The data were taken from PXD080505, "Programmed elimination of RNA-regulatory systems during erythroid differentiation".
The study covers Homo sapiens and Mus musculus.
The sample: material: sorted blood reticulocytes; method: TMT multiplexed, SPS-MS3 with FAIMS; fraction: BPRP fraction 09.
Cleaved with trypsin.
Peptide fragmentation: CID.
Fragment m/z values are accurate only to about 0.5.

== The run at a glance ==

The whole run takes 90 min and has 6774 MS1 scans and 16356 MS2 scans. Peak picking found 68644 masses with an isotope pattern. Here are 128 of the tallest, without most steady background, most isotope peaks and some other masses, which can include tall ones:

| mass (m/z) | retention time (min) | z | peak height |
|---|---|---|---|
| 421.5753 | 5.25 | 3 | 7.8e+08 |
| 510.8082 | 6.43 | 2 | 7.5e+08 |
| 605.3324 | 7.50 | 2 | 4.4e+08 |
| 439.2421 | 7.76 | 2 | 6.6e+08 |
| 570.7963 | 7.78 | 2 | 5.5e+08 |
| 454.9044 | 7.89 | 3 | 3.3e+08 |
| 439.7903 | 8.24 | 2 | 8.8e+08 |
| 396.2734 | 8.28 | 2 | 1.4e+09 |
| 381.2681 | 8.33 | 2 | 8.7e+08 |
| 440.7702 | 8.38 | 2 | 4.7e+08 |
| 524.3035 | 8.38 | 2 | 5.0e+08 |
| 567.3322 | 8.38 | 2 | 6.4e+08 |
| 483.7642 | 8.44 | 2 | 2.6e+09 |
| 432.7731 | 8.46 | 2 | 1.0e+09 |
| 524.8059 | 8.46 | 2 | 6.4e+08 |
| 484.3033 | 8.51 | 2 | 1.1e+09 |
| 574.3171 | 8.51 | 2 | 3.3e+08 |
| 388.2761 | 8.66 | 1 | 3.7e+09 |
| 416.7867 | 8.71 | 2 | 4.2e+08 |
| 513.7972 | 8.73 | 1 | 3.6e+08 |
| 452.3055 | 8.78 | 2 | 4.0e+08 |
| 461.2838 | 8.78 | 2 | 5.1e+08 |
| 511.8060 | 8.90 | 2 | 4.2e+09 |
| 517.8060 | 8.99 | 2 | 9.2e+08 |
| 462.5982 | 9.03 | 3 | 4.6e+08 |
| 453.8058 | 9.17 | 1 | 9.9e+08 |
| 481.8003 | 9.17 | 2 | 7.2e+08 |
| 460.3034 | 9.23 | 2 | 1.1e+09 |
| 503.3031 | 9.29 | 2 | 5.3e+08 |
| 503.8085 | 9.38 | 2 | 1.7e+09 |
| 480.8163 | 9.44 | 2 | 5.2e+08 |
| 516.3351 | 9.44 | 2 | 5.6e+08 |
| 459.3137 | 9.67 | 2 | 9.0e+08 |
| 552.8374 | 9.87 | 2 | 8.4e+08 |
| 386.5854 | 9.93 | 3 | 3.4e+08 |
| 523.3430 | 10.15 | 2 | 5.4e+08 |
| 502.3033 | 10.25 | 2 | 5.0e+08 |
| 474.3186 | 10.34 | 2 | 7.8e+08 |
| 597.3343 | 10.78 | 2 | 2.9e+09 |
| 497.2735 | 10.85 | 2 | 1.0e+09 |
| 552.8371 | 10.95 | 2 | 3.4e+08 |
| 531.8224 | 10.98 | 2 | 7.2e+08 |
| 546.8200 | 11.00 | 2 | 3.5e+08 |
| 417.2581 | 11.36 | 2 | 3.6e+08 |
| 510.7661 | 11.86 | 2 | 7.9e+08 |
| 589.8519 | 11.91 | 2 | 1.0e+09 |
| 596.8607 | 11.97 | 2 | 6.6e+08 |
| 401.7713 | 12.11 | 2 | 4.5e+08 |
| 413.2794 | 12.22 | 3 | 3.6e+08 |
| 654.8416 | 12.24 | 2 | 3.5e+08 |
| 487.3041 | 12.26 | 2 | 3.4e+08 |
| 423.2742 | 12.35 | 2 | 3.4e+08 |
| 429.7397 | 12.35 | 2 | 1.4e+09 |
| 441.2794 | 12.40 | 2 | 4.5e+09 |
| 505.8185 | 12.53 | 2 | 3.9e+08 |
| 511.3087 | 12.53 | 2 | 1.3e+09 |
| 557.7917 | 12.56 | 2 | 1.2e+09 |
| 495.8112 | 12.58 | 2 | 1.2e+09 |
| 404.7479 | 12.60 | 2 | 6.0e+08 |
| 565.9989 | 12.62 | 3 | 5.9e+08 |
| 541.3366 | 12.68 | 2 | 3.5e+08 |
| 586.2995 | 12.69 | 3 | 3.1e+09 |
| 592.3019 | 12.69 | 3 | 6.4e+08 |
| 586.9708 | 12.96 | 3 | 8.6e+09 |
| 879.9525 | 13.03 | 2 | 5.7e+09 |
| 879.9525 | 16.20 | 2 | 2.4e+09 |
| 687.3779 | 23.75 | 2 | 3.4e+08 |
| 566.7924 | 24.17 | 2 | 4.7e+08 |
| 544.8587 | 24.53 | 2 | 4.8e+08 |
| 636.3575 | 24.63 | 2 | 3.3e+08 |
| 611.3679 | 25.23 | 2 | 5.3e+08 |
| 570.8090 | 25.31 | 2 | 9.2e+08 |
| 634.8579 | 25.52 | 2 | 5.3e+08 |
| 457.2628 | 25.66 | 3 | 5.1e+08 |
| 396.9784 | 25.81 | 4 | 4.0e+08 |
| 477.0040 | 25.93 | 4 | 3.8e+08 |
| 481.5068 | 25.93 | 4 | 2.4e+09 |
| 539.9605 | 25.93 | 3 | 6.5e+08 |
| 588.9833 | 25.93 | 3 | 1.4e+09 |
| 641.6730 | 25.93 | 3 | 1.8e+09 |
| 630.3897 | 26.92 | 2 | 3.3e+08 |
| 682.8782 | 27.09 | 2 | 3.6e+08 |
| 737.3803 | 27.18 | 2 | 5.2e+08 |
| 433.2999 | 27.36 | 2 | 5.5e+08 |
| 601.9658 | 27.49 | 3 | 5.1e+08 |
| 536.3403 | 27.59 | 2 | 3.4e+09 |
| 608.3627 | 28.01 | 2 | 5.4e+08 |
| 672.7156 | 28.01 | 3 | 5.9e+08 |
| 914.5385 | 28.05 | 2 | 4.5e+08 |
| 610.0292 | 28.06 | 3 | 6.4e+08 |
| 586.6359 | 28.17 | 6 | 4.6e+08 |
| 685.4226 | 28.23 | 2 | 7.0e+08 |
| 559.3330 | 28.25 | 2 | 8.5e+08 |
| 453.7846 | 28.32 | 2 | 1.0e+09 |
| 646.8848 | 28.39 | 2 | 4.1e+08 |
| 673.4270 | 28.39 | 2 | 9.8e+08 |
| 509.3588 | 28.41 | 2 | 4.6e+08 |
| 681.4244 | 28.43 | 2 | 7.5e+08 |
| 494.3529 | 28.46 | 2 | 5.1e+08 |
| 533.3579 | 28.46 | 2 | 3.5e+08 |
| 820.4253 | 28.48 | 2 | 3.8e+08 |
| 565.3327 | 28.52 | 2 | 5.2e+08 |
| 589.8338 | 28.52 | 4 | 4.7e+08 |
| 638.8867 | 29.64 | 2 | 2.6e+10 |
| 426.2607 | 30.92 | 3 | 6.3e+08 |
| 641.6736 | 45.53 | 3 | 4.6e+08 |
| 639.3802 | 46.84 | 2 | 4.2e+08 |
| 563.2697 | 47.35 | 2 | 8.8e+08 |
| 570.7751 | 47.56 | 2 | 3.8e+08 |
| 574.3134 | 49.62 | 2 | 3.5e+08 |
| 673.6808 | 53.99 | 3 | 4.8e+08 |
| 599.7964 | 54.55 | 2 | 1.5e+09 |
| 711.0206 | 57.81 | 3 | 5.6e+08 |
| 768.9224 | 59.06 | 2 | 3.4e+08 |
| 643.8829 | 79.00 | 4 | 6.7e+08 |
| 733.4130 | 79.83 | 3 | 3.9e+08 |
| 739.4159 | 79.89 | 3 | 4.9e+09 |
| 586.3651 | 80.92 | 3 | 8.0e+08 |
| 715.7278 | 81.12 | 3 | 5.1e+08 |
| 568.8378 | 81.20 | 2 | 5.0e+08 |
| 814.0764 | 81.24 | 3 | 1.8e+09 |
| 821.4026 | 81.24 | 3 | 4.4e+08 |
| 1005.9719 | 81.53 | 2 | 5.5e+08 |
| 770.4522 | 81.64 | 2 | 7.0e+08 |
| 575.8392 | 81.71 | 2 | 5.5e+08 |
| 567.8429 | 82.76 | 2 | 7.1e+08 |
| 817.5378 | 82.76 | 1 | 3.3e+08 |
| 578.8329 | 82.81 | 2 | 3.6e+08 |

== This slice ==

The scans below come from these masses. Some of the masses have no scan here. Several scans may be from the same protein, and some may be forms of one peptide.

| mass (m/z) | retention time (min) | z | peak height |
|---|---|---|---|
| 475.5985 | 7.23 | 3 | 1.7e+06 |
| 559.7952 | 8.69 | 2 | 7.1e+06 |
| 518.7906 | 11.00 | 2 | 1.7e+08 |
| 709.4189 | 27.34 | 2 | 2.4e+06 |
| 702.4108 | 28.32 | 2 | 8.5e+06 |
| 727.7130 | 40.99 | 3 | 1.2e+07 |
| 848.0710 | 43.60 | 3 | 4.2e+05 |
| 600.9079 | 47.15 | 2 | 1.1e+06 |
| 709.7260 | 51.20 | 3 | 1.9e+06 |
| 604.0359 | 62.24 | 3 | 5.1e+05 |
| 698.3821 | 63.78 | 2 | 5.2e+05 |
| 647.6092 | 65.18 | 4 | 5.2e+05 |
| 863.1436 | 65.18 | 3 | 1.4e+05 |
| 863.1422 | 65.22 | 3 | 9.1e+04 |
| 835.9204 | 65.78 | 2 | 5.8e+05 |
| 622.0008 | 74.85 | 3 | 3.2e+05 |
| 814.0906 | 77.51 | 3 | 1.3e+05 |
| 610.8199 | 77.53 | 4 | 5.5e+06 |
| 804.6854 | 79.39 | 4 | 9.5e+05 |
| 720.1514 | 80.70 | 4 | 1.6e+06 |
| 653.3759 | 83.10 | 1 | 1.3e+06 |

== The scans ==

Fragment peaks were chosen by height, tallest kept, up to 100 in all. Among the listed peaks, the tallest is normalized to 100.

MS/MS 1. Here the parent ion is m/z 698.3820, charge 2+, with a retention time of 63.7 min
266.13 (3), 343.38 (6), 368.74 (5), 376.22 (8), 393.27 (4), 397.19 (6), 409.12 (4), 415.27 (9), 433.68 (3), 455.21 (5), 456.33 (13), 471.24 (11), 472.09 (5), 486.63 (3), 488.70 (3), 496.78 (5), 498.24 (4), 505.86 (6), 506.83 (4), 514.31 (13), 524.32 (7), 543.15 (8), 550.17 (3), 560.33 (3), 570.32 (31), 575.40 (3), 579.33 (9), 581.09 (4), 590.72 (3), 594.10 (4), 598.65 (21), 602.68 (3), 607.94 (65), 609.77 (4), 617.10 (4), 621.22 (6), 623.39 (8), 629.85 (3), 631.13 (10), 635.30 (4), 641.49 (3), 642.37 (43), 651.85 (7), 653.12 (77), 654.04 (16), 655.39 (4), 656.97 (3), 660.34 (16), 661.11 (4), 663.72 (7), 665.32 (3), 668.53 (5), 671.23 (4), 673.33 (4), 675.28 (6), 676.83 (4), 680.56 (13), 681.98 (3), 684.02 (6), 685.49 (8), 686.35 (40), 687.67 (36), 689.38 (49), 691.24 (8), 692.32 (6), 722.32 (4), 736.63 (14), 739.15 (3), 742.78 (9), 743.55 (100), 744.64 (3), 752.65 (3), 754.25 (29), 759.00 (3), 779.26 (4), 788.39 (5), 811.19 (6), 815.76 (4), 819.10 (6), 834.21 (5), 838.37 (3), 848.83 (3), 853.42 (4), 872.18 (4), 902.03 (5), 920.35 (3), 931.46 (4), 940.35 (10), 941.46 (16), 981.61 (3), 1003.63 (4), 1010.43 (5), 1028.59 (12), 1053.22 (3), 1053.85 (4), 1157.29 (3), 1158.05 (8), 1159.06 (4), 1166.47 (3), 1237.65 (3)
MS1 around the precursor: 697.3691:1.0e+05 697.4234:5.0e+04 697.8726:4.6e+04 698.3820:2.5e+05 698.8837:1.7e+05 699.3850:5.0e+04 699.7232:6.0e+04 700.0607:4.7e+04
Suggested sequence: (tmt)-LLSVTPTSEGY (near certain, 99%)
Source protein: Adipose-secreted signaling protein (Adissp, Q9D1K7)
Ion assignments:
ion	m/z
y4	455.21
b2	456.33
b3	543.15
y6-H2O	635.30
b4	642.37
y6	653.12
y6 M+1	654.04
p-H2O^2	689.38
b5	743.55
b5 M+1	744.64
y7	754.25
y8	853.42
y9	940.35
b7	941.46
b8	1028.59

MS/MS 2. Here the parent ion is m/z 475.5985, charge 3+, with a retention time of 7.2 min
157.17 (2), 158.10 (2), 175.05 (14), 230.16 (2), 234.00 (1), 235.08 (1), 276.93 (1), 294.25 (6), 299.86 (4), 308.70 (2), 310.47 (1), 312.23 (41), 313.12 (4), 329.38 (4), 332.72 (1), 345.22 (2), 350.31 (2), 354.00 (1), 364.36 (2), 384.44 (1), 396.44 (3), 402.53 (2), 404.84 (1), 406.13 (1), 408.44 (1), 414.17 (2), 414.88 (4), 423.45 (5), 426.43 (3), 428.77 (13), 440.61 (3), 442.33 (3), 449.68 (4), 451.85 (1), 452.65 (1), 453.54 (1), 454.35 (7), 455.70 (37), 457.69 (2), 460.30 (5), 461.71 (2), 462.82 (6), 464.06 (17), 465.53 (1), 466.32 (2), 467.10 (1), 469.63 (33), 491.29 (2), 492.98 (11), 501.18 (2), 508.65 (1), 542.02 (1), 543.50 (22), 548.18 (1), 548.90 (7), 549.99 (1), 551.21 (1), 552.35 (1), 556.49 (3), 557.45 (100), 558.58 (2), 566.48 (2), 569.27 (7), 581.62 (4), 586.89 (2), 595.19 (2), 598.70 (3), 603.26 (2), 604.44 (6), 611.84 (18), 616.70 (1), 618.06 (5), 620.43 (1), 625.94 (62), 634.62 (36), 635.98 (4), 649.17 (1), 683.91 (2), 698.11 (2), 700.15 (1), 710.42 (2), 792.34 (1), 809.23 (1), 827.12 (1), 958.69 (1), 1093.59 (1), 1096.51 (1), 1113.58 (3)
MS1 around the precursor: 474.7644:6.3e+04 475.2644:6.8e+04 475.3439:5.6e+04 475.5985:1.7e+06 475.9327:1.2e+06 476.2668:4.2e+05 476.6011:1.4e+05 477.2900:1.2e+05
Suggested sequence: (tmt)-VLREEQEHR (near certain, 99%)
Source protein: Condensin complex subunit 1 (Ncapd2, Q8K2Z4)
Ion assignments:
ion	m/z
y1-NH3	158.10
y1	175.05
y2-H2O	294.25
b3^2	299.86
y2	312.23
b1	329.38
b4^2	364.36
b5^2	428.77
b2	442.33
p-H2O^3	469.63
b6^2	492.98
b7^2	557.45
y4	569.27
b8^2	625.94
b7	1113.58

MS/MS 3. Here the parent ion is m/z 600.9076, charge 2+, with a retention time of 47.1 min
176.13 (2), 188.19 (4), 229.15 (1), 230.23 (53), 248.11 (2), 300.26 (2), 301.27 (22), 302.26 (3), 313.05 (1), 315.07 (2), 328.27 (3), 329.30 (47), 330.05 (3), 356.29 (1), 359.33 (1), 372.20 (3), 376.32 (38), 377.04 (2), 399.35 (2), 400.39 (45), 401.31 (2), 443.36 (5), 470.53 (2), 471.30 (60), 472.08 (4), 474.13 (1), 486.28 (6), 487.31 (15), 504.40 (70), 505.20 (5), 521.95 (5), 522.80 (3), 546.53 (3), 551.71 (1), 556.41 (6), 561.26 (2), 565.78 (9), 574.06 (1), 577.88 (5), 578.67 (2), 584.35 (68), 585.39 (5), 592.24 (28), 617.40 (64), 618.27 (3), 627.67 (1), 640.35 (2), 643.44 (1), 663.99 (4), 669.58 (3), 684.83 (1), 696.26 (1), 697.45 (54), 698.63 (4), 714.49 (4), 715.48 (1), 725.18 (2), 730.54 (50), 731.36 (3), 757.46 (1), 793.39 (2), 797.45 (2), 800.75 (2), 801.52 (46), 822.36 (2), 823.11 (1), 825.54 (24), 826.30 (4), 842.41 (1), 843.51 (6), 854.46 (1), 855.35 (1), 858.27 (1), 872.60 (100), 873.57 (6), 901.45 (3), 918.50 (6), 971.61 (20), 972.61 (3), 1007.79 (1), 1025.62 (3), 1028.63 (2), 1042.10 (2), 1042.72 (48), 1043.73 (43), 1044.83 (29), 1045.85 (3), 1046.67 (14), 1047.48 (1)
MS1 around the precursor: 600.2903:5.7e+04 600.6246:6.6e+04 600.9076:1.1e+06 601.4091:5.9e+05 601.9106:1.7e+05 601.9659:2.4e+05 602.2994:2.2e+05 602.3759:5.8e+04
Suggested sequence: (tmt)-VAALIQK(tmt) (very likely, 90%)
Ion assignments:
ion	m/z
a1	301.27
b1	329.30
a2	372.20
y1	376.32
b2	400.39
b2 M+1	401.31
a3	443.36
b3	471.30
y2-H2O	486.28
y2-NH3	487.31
y2	504.40
y2 M+1	505.20
a4	556.41
b4	584.35
b4 M+1	585.39
p-H2O^2	592.24
y3	617.40
y3 M+1	618.27
a5	669.58
b5	697.45
b5 M+1	698.63
y4	730.54
y4 M+1	731.36
y5	801.52
b6	825.54
y6	872.60
y6 M+1	873.57

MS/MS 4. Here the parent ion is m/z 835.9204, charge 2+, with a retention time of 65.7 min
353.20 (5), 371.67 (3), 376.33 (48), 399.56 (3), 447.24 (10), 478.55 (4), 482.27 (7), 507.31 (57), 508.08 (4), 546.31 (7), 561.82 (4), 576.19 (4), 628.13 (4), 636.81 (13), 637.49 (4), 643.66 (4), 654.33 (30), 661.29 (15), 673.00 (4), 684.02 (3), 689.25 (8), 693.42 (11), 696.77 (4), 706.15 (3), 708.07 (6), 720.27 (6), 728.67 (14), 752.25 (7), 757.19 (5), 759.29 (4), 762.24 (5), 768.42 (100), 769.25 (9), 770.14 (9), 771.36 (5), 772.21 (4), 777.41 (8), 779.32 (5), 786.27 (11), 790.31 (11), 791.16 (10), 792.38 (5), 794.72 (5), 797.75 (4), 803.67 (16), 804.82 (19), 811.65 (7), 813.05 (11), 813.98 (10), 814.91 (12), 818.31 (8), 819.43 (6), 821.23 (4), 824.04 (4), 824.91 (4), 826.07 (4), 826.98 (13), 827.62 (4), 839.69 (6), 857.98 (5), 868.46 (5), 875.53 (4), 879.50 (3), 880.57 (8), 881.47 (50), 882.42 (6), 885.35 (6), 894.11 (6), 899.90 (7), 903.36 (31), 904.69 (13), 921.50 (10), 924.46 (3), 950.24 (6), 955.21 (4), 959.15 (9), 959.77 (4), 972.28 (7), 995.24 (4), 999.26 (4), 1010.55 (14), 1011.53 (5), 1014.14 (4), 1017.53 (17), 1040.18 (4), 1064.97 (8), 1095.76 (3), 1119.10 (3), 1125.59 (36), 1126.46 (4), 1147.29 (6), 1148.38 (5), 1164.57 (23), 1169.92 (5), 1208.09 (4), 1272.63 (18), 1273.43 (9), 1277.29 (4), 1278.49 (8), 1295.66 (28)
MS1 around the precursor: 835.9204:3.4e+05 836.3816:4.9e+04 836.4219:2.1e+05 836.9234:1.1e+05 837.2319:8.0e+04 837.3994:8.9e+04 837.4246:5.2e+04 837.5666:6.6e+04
Suggested sequence: VDALM(ox)DEINFMK(tmt) (near certain, 99%)
Source protein: Keratin, type II cytoskeletal 5 (KRT5, P13647, Homo sapiens) (or a close relative), a common contaminant
Ion assignments:
ion	m/z
y1	376.33
y2	507.31
b5	546.31
y8^2	636.81
y3	654.33
b6	661.29
y9^2	693.42
y4	768.42
y4 M+1	769.25
y11-H2O^2	777.41
b7	790.31
p-H2O^2	826.98
y5	881.47
y5 M+1	882.42
b8-H2O	885.35
b8	903.36
y6	1010.55
y6 M+1	1011.53
b9	1017.53
y7	1125.59
y7 M+1	1126.46
b10	1164.57
y8	1272.63
b11-NH3	1278.49
b11	1295.66

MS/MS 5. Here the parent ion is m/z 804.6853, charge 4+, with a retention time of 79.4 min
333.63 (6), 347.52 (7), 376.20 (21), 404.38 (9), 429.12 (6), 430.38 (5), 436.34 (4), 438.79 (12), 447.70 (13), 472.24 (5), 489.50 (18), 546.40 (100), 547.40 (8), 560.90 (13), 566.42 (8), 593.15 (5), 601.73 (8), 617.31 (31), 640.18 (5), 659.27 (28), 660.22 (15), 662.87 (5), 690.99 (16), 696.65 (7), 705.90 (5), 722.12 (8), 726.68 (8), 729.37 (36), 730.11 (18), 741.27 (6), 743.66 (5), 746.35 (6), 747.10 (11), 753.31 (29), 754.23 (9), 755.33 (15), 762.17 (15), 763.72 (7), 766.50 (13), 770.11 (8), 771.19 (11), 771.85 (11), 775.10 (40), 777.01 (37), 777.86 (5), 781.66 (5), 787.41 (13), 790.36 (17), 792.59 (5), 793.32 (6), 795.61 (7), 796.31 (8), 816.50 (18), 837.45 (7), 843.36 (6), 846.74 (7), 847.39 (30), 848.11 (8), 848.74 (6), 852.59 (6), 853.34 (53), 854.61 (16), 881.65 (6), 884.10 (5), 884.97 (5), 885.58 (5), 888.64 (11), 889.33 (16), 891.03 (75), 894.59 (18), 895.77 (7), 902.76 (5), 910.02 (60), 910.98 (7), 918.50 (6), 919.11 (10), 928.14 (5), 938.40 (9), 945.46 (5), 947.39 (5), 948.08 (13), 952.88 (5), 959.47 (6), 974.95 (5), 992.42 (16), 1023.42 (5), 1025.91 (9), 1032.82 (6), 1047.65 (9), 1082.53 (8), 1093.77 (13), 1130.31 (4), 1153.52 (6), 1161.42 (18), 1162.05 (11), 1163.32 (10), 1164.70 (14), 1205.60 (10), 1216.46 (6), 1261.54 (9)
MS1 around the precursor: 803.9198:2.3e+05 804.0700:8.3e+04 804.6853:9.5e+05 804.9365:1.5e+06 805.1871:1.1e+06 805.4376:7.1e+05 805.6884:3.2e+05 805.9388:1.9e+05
Suggested sequence: (tmt)-AAGHQLSPELFQQQAQEAAATQLGLK(tmt), carrying a sodium ion in place of a proton (+21.982 Da) at an undetermined site (very likely, 90%)
Source protein: Protoporphyrinogen oxidase (Ppox, P51175)
Ion assignments:
ion	m/z
y1	376.20
b6^2	404.38
b7^2	447.70
y2	489.50
y3	546.40
y3 M+1	547.40
b9^2	560.90
b4	566.42
b10^2	617.31
y4	659.27
y4 M+1	660.22
b11^2 or y11^2	690.99
y5	787.41
y13^2 or b6-NH3	790.36
y14^2	854.61
y6	888.64
b7	894.59
b7 M+1	895.77
y7	959.47
y16^2	992.42
b18^2	1093.77
y19^2	1162.05
b20^2	1164.70
y20^2 or a10	1205.60
y21^2	1261.54

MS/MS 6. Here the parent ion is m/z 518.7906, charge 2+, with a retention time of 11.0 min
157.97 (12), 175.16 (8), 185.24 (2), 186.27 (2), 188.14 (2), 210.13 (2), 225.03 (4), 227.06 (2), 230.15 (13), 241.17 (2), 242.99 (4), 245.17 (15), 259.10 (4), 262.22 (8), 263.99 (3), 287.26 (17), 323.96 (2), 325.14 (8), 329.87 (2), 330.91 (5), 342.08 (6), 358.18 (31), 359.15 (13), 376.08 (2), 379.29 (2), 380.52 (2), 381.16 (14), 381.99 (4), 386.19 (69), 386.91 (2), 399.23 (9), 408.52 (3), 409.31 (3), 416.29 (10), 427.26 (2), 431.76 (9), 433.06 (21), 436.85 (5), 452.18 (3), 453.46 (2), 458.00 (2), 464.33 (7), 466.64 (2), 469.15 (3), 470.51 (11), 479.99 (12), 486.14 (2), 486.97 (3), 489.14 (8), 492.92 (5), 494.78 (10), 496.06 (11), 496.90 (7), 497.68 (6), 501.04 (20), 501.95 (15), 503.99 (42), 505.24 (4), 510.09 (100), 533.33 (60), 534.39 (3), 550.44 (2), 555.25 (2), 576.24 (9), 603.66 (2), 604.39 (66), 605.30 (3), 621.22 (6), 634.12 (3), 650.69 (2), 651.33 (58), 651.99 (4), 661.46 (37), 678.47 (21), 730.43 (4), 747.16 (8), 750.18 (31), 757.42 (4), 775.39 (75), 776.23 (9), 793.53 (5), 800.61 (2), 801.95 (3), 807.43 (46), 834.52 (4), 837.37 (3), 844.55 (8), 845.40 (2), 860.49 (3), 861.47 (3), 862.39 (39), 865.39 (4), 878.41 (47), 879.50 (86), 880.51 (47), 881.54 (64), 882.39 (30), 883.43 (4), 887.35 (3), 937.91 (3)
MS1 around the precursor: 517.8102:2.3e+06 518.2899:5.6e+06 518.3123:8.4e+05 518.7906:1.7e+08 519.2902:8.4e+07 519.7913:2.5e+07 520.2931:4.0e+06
Suggested sequence: (tmt)-GVFAGNSR (near certain, 99%)
Source protein: Protoporphyrinogen oxidase (Ppox, P51175)
Ion assignments:
ion	m/z
y1-NH3	157.97
y1	175.16
y2-NH3	245.17
a1	259.10
y2	262.22
b1	287.26
a2	358.18
y3	376.08
b2	386.19
y4	433.06
y5-H2O	486.14
y5	503.99
a3	505.24
p-H2O^2	510.09
b3	533.33
b3 M+1	534.39
b4	604.39
b4 M+1	605.30
y6	651.33
b5	661.46
y7	750.18
b6-H2O	757.42
b6	775.39
b6 M+1	776.23
b7-H2O	844.55
b7	862.39

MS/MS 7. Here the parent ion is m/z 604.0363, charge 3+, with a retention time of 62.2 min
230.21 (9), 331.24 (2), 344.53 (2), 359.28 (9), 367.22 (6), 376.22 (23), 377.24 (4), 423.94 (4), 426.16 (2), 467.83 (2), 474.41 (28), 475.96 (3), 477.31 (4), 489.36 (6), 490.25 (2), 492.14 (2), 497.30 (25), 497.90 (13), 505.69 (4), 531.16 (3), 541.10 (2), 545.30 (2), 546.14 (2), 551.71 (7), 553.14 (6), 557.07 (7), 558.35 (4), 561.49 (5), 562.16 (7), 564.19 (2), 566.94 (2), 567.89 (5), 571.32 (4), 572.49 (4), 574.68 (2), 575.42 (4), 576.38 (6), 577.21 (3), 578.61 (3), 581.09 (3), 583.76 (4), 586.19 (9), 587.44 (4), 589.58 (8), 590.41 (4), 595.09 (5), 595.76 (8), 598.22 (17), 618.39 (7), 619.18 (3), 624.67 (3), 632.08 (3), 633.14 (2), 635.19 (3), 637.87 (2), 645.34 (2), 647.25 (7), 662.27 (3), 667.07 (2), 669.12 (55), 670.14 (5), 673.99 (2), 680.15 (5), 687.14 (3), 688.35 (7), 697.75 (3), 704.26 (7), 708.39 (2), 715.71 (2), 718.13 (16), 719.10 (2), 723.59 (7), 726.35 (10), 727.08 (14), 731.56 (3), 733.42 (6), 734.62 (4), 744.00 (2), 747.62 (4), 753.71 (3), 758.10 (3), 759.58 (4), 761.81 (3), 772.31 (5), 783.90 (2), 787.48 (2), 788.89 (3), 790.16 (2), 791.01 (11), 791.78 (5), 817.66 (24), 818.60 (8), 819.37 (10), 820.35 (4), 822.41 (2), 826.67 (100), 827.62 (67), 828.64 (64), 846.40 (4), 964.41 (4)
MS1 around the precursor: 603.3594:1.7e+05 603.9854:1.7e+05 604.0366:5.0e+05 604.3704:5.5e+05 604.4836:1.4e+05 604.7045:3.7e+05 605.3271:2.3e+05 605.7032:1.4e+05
Suggested sequence: (tmt)-EDTLEFLK(tmt)K(tmt) (near certain, 99%)
Source protein: Condensin complex subunit 1 (Ncapd2, Q8K2Z4)
Ion assignments:
ion	m/z
b1	359.28
y1	376.22
y1 M+1	377.24
b2	474.41
y4^2	497.30
b3	575.42
p-H2O^3	598.22
y7^2	669.12
b8^2	718.13
y8^2	726.35
b5	817.66
b5 M+1	818.60

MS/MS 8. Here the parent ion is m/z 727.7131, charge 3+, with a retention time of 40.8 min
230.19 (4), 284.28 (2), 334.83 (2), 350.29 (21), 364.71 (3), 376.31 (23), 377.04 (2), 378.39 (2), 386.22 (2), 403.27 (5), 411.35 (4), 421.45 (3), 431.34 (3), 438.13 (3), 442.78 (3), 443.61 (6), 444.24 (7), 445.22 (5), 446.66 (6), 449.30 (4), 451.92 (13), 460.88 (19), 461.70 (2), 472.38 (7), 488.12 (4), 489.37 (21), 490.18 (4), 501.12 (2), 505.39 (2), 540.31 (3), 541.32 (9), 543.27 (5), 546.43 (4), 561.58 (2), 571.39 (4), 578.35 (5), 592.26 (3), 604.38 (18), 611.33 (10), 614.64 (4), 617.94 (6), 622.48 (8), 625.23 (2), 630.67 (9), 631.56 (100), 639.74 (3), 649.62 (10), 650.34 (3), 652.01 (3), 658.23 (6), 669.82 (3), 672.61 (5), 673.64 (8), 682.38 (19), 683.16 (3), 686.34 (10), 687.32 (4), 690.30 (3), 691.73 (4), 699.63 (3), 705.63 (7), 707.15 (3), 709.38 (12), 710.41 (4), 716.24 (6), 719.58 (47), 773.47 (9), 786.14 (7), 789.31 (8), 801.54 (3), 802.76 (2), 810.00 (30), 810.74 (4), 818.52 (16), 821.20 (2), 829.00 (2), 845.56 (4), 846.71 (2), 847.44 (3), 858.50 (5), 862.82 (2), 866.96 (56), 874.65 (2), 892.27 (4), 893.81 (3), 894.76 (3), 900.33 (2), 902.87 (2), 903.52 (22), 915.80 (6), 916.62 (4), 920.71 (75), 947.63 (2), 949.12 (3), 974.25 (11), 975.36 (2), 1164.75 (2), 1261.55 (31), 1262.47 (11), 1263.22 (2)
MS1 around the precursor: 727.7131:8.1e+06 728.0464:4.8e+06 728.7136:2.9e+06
Suggested sequence: SFDVNK(tmt)PGC(cam)EVDDLK(tmt) (near certain, 99%)
Source protein: Eukaryotic translation initiation factor 2 subunit 3, X-linked (Eif2s3x, Q9Z0N1) (or a close relative)
Ion assignments:
ion	m/z
b3	350.29
y1	376.31
b4	449.30
b6-H2O^2	451.92
b6^2	460.88
y2	489.37
y2 M+1	490.18
y3	604.38
y12^3	611.33
y9^2	631.56
b10^2	682.38
y4	719.58
b12^2	789.31
y10^2	810.00
y5	818.52
y11^2	866.96
b14^2 or b6-NH3	903.52
b6	920.71
y6	947.63
y13^2	974.25
y8	1164.75
y9	1261.55
y9 M+1	1262.47

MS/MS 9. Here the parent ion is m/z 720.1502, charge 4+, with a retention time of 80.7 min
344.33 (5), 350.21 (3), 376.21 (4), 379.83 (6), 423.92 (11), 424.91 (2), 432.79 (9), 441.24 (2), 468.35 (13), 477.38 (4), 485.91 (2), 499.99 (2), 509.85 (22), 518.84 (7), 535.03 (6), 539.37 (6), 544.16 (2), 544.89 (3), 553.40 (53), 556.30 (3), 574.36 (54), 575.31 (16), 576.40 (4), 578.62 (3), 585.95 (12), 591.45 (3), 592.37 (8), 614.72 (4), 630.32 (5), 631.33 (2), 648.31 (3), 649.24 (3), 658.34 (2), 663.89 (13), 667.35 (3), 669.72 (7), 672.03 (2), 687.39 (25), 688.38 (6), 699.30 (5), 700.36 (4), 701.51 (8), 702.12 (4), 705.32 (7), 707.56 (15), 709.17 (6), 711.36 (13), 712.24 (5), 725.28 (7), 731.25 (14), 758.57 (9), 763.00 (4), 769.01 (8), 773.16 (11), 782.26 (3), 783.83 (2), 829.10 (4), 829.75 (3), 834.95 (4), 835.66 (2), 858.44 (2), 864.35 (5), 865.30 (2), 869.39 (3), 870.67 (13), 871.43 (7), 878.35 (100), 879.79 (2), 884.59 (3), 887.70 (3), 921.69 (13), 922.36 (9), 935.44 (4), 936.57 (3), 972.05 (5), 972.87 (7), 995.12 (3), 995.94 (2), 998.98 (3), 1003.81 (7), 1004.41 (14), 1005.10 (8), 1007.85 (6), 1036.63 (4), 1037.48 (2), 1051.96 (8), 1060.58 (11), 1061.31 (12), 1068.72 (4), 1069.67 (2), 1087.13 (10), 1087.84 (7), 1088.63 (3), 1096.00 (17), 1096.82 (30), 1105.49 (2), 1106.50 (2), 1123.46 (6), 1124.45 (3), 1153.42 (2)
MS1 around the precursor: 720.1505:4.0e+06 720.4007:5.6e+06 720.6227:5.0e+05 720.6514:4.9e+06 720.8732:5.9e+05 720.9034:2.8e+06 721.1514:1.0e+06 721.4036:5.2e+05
Suggested sequence: (tmt)-EAAESFATSPLSYRPVAIALDT(-h2o)K(tmt) (toss-up, 50%); alternatively (tmt)-EAAESFATSPLSYRPVAIALD(-h2o)TK(tmt) (toss-up, 40%)
The site of the modification is ambiguous.
Source protein: Pyruvate kinase PKLR (Pklr, P53657)
Ion assignments (top candidate):
ion	m/z
y1	376.21
b7^2	468.35
y13^3	553.40
y3	574.36
y3 M+1	575.31
y14^3	585.95
b4	630.32
b4 M+1	631.33
y4	687.39
y4 M+1	688.38
b12^2	711.36
y5	758.57
y12^2	773.16
b6	864.35
b6 M+1	865.30
b14^2	870.67
y14^2	878.35
y15^2	921.69
b7	935.44
b7 M+1	936.57
b17^2	1004.41
b8	1036.63
b8 M+1	1037.48
b18^2	1060.58
b19-H2O^2	1087.13
b19^2	1096.00
b9	1123.46
b9 M+1	1124.45

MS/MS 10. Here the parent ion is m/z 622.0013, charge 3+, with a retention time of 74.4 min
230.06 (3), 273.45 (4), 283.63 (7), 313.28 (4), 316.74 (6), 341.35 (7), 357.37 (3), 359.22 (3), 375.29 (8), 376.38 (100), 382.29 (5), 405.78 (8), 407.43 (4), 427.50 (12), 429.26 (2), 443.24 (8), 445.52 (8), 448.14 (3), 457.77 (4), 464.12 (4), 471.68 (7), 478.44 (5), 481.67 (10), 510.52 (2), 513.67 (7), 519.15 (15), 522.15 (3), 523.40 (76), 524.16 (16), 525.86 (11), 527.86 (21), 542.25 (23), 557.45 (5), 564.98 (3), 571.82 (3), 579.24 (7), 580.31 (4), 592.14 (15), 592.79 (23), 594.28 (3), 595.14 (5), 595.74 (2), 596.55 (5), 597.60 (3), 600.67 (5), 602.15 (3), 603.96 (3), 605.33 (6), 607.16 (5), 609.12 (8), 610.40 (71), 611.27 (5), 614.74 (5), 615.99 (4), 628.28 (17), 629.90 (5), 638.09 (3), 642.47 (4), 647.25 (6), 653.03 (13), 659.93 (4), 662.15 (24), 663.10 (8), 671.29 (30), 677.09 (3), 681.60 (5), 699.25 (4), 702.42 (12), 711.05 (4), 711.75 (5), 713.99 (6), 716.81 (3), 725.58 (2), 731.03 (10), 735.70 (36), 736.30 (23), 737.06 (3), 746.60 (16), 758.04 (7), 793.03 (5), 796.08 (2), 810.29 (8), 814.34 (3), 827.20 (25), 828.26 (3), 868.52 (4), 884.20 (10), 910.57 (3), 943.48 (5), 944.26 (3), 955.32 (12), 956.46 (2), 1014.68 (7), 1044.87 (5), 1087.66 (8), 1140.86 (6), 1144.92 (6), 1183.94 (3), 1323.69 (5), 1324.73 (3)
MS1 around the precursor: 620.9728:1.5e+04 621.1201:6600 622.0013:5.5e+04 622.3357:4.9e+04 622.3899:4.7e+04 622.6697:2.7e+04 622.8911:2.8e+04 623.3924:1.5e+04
Suggested sequence: DPTEVTAIGAVEASFK(tmt) (near certain, 99%)
Source protein: Pyruvate kinase PKLR (Pklr, P53657)
Ion assignments:
ion	m/z
y1	376.38
b4	443.24
y8^2 or b11-H2O^2	519.15
y2	523.40
b11^2	527.86
b5	542.25
b12^2	592.79
y3	610.40
b13^2	628.28
y11-H2O^2	653.03
y11^2	662.15
b14^2	671.29
y12-H2O^2	702.42
b15-H2O^2	735.70
y5	810.29
b9	884.20
b10	955.32
b10 M+1	956.46

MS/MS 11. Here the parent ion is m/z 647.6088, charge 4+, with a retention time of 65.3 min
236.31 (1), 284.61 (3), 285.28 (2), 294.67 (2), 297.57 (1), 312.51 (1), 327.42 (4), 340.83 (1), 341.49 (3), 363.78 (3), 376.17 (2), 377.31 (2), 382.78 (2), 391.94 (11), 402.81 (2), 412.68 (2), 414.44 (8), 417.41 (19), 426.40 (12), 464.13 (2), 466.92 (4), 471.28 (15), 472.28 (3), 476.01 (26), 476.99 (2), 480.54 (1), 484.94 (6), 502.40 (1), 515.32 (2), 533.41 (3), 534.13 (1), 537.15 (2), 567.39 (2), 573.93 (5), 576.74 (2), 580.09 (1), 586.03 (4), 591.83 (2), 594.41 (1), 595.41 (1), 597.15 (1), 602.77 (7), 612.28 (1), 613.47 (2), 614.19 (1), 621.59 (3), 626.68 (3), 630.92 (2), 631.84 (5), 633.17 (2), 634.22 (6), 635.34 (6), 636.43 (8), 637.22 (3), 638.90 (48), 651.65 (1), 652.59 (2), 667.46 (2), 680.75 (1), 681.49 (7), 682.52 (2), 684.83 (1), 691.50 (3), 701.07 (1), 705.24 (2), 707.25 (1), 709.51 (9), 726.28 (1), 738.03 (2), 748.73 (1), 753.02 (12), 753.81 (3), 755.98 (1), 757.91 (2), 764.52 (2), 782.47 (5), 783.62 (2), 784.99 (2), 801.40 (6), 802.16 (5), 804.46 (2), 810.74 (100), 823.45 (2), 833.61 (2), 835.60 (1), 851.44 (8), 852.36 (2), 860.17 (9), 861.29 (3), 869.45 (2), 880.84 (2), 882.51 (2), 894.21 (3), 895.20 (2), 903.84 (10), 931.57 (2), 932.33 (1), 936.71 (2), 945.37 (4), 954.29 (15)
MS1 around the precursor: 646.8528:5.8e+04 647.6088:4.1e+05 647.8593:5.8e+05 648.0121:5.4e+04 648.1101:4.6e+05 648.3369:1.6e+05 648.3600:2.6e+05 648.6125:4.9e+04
Suggested sequence: (tmt)-LQPLTSVDSDNDFVTPK(tmt)PR (near certain, 99%)
Source protein: Condensin complex subunit 1 (Ncapd2, Q8K2Z4)
Ion assignments:
ion	m/z
b5^2	391.94
b2	471.28
b2 M+1	472.28
b4	681.49
b4 M+1	682.52
y10^2 or y4-NH3	709.51
y11^2	753.02
b5	782.47
b5 M+1	783.62
y12^2	810.74
y13^2	860.17
b6	869.45
y14^2	903.84
y15^2	954.29

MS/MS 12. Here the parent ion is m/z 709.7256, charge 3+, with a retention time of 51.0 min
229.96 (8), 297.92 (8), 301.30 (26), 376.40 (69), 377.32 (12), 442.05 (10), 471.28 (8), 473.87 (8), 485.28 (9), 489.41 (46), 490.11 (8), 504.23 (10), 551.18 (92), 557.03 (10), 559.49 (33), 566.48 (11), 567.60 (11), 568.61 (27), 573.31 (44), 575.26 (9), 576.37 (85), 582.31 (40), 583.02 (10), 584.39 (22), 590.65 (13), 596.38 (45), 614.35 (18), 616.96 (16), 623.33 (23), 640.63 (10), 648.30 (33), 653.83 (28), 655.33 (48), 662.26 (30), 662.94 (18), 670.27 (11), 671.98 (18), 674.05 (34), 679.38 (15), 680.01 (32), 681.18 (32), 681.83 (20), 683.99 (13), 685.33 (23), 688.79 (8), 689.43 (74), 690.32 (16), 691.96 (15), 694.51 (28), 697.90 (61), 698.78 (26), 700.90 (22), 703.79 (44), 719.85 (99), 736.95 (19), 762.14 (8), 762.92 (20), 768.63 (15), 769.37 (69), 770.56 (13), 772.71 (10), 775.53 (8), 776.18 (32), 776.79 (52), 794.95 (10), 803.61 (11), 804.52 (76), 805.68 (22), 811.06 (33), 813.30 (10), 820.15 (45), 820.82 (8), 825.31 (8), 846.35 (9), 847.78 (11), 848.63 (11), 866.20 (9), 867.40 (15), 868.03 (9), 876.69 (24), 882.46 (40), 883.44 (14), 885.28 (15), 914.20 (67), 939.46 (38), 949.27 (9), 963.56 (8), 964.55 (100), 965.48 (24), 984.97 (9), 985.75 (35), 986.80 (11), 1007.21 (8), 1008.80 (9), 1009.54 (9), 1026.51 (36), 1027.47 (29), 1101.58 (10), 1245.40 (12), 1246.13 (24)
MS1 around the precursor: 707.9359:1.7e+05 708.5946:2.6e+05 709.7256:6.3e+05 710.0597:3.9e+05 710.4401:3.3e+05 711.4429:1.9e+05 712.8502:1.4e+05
Suggested sequence: (tmt)-APSVANIGSHC(cam)DLSLK(tmt) (near certain, 99%)
Source protein: Filamin-A (Flna, Q8BTM8)
Ion assignments:
ion	m/z
y2-H2O	471.28
b3	485.28
y2	489.41
y3	576.37
b10^2	582.31
b4	584.39
y9^2	623.33
b5	655.33
b11^2	662.26
y10^2	680.01
y4	689.43
y4 M+1	690.32
p-H2O^3	703.79
b12^2	719.85
y11^2	736.95
b6	769.37
b6 M+1	770.56
y12^2	772.71
b13^2	776.79
y5	804.52
y5 M+1	805.68
b14^2	820.15
b15^2	876.69
b7	882.46
b7 M+1	883.44
y15^2	914.20
b8	939.46
y6	964.55
y6 M+1	965.48
b9	1026.51
b9 M+1	1027.47
y7	1101.58

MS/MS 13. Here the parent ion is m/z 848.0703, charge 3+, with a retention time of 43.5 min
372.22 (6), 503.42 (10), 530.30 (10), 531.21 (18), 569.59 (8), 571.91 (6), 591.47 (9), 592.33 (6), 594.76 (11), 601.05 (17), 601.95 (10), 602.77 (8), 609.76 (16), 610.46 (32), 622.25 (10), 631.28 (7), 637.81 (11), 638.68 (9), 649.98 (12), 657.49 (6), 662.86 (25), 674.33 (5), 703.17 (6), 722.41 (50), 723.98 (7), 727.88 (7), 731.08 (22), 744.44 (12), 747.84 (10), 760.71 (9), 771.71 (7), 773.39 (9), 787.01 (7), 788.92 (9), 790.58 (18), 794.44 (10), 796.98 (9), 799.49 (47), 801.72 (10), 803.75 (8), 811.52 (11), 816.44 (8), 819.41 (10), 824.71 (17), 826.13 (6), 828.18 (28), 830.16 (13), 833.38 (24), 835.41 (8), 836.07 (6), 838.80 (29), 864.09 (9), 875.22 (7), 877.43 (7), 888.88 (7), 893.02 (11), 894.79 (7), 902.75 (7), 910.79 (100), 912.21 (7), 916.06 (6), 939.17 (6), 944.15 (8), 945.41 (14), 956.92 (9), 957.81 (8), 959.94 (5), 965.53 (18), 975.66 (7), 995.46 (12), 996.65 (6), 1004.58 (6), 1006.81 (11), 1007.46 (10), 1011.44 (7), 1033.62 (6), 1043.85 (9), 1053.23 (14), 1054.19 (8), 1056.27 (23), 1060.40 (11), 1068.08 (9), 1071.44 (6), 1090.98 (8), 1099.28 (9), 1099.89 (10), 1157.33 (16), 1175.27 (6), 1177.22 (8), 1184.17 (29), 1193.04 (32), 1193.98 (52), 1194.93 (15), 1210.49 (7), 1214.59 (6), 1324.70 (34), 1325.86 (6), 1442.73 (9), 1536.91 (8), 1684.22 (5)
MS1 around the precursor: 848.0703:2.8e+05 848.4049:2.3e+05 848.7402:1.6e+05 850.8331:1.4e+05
Suggested sequence: unidentified

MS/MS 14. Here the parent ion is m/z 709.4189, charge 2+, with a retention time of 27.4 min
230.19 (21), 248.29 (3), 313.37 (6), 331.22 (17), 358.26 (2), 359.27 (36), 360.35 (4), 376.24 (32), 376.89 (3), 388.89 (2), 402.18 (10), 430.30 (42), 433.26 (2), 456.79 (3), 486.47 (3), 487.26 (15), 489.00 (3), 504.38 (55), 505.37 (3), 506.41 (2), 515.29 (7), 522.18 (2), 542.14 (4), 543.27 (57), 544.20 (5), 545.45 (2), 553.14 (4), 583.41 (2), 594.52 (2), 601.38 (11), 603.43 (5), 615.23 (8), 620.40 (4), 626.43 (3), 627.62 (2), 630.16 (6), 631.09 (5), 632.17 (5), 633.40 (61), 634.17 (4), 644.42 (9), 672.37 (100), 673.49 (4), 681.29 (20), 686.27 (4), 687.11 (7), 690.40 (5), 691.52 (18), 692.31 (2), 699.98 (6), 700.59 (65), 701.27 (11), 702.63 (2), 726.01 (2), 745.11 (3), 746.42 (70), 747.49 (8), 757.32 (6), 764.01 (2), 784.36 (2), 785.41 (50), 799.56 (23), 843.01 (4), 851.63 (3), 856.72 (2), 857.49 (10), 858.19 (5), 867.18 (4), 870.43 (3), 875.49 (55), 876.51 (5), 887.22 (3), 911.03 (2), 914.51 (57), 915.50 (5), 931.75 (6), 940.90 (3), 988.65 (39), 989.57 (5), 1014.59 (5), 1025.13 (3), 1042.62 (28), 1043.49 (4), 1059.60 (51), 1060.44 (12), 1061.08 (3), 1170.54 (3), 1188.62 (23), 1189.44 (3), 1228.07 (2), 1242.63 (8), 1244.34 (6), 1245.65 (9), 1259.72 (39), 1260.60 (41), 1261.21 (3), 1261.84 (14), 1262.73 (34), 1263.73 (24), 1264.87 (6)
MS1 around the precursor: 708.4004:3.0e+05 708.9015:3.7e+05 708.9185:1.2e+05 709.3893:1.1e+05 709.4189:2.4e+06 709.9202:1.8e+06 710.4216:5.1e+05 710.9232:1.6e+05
Suggested sequence: (tmt)-EALELEQK(tmt) (near certain, 99%)
Source protein: tRNA (carboxymethyluridine(34)-5-O)-methyltransferase ALKBH8 (Alkbh8, Q80Y20)
Ion assignments:
ion	m/z
a1	331.22
y1-H2O	358.26
b1	359.27
b1 M+1	360.35
y1	376.24
a2	402.18
b2	430.30
y2-NH3	487.26
y2	504.38
y2 M+1	505.37
a3	515.29
b3	543.27
b3 M+1	544.20
y3	633.40
a4	644.42
b4	672.37
b4 M+1	673.49
p-H2O^2	700.59
y4	746.42
y4 M+1	747.49
b5	785.41
y5-H2O	857.49
y5	875.49
y5 M+1	876.51
b6	914.51
b6 M+1	915.50
y6	988.65
y6 M+1	989.57
a7	1014.59
b7 or y7-NH3	1042.62
y7	1059.60
y7 M+1	1060.44

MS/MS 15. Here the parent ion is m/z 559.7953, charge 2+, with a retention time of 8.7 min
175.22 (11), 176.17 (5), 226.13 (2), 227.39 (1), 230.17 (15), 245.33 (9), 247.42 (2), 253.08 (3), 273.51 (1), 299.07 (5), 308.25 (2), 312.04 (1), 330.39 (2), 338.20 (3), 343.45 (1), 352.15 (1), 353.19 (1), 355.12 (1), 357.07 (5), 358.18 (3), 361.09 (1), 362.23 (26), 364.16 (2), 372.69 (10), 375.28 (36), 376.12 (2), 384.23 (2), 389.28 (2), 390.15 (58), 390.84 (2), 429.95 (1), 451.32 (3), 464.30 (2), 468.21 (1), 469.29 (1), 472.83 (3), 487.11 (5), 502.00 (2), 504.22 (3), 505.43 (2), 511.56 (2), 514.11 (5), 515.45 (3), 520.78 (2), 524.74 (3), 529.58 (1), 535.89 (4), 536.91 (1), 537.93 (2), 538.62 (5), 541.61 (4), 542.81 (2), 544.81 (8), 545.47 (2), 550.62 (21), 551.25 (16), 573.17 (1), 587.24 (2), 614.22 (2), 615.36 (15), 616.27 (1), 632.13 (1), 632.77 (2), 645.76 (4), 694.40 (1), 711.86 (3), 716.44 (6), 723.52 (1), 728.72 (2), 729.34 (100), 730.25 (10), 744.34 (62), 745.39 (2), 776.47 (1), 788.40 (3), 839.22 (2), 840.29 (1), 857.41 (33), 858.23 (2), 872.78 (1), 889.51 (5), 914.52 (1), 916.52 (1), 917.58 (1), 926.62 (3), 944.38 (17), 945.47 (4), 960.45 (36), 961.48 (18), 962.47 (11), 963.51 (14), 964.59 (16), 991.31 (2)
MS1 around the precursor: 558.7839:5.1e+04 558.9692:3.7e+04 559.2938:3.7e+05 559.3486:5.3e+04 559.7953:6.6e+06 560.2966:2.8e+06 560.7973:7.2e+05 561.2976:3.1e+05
Suggested sequence: (tmt)-C(cam)PQELSR (near certain, 99%)
Source protein: Condensin complex subunit 1 (Ncapd2, Q8K2Z4)
Ion assignments:
ion	m/z
y1	175.22
a1	362.23
y3	375.28
y3 M+1	376.12
b1	390.15
y4	504.22
p-H2O^2	550.62
a3	587.24
b3	615.36
b3 M+1	616.27
y6	729.34
y6 M+1	730.25
b4	744.34
b4 M+1	745.39
b5	857.41
b5 M+1	858.23
b6	944.38
b6 M+1	945.47

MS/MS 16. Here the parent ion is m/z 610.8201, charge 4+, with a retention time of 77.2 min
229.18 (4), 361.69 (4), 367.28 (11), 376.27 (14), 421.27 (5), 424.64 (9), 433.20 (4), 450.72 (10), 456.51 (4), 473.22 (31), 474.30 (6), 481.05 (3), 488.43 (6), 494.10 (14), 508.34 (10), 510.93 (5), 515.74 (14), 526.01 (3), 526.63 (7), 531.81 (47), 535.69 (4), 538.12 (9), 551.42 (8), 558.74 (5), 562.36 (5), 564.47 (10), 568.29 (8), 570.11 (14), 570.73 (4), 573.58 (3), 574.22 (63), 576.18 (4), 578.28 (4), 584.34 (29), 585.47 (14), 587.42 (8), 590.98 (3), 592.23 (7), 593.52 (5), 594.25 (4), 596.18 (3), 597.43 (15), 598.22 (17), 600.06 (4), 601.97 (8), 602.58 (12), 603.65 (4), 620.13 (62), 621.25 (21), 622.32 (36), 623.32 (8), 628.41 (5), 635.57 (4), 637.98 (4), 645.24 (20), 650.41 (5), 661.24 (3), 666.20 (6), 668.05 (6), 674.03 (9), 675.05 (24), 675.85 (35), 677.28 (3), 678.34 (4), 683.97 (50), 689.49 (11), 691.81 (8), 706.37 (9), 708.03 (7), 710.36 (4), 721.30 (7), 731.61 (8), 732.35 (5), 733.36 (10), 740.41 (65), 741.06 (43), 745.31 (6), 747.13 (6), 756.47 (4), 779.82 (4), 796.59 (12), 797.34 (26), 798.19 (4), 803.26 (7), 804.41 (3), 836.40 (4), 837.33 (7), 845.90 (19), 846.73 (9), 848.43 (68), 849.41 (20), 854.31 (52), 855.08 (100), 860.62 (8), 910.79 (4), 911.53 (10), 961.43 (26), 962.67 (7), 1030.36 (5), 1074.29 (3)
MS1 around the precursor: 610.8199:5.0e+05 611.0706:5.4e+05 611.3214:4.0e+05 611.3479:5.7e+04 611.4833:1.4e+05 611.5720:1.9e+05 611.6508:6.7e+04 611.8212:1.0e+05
Suggested sequence: (tmt)-DQFLDILQAHGHDVNSFVR (near certain, 99%)
Source protein: Condensin complex subunit 1 (Ncapd2, Q8K2Z4)
Ion assignments:
ion	m/z
b4^2	367.28
y3	421.27
b2	473.22
b2 M+1	474.30
y13^3	494.10
y4	508.34
y9^2	515.74
y14^3	531.81
y15^3	570.11
b13^3	574.22
y10^2	584.34
y11^2	620.13
y5	622.32
y5 M+1	623.32
b15^3	645.24
y12^2	683.97
b10^2	706.37
y6	721.30
b4	733.36
y13^2	740.41
y14^2	797.34
y7	836.40
b5	848.43
b5 M+1	849.41
y15^2	854.31
b6	961.43

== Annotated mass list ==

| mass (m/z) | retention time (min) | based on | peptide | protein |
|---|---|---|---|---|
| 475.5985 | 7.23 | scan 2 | (tmt)-VLREEQEHR | Ncapd2 |
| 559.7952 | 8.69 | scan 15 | (tmt)-C(cam)PQELSR | Ncapd2 |
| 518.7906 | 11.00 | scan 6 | (tmt)-GVFAGNSR | Ppox |
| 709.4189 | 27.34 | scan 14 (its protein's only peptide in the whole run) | (tmt)-EALELEQK(tmt) | Alkbh8 (rests on one peptide) |
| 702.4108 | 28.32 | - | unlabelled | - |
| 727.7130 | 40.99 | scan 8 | SFDVNK(tmt)PGC(cam)EVDDLK(tmt) | Eif2s3x (or a close relative) |
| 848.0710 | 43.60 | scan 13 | unlabelled | - |
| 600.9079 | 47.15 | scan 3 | (tmt)-VAALIQK(tmt) | - |
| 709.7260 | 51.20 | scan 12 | (tmt)-APSVANIGSHC(cam)DLSLK(tmt) | Flna |
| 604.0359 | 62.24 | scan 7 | (tmt)-EDTLEFLK(tmt)K(tmt) | Ncapd2 |
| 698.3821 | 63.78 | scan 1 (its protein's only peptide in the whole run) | (tmt)-LLSVTPTSEGY | Adissp (rests on one peptide) |
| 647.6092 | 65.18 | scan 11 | (tmt)-LQPLTSVDSDNDFVTPK(tmt)PR | Ncapd2 |
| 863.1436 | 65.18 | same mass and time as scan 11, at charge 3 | (tmt)-LQPLTSVDSDNDFVTPK(tmt)PR | Ncapd2 |
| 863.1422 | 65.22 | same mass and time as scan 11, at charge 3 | (tmt)-LQPLTSVDSDNDFVTPK(tmt)PR | Ncapd2 |
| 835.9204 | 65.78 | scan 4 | VDALM(ox)DEINFMK(tmt) | KRT5 of Homo sapiens (or a close relative), a contaminant |
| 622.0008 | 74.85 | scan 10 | DPTEVTAIGAVEASFK(tmt) | Pklr |
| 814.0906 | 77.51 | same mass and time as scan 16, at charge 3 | (tmt)-DQFLDILQAHGHDVNSFVR | Ncapd2 |
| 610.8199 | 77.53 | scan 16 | (tmt)-DQFLDILQAHGHDVNSFVR | Ncapd2 |
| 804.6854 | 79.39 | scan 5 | (tmt)-AAGHQLSPELFQQQAQEAAATQLGLK(tmt) with a sodium ion in place of a proton (+21.982 Da) (unlocalised) | Ppox |
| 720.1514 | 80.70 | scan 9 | (tmt)-EAAESFATSPLSYRPVAIALDT(-h2o)K(tmt) (site uncertain) | Pklr |
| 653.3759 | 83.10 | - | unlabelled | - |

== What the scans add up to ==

- Scans 2, 7, 11, 15 and 16: 5 peptides of Condensin complex subunit 1 (Ncapd2, Q8K2Z4). These scans cover residues 79-87, 286-292, 363-381, 943-951 and 1315-1333 of its 1392 residues.
- Scans 5 and 6: 2 peptides of Protoporphyrinogen oxidase (Ppox, P51175). These scans cover residues 169-176 and 379-404 of its 477 residues.
- Scans 9 and 10: 2 peptides of Pyruvate kinase PKLR (Pklr, P53657). These scans cover residues 136-158 and 450-465 of its 574 residues.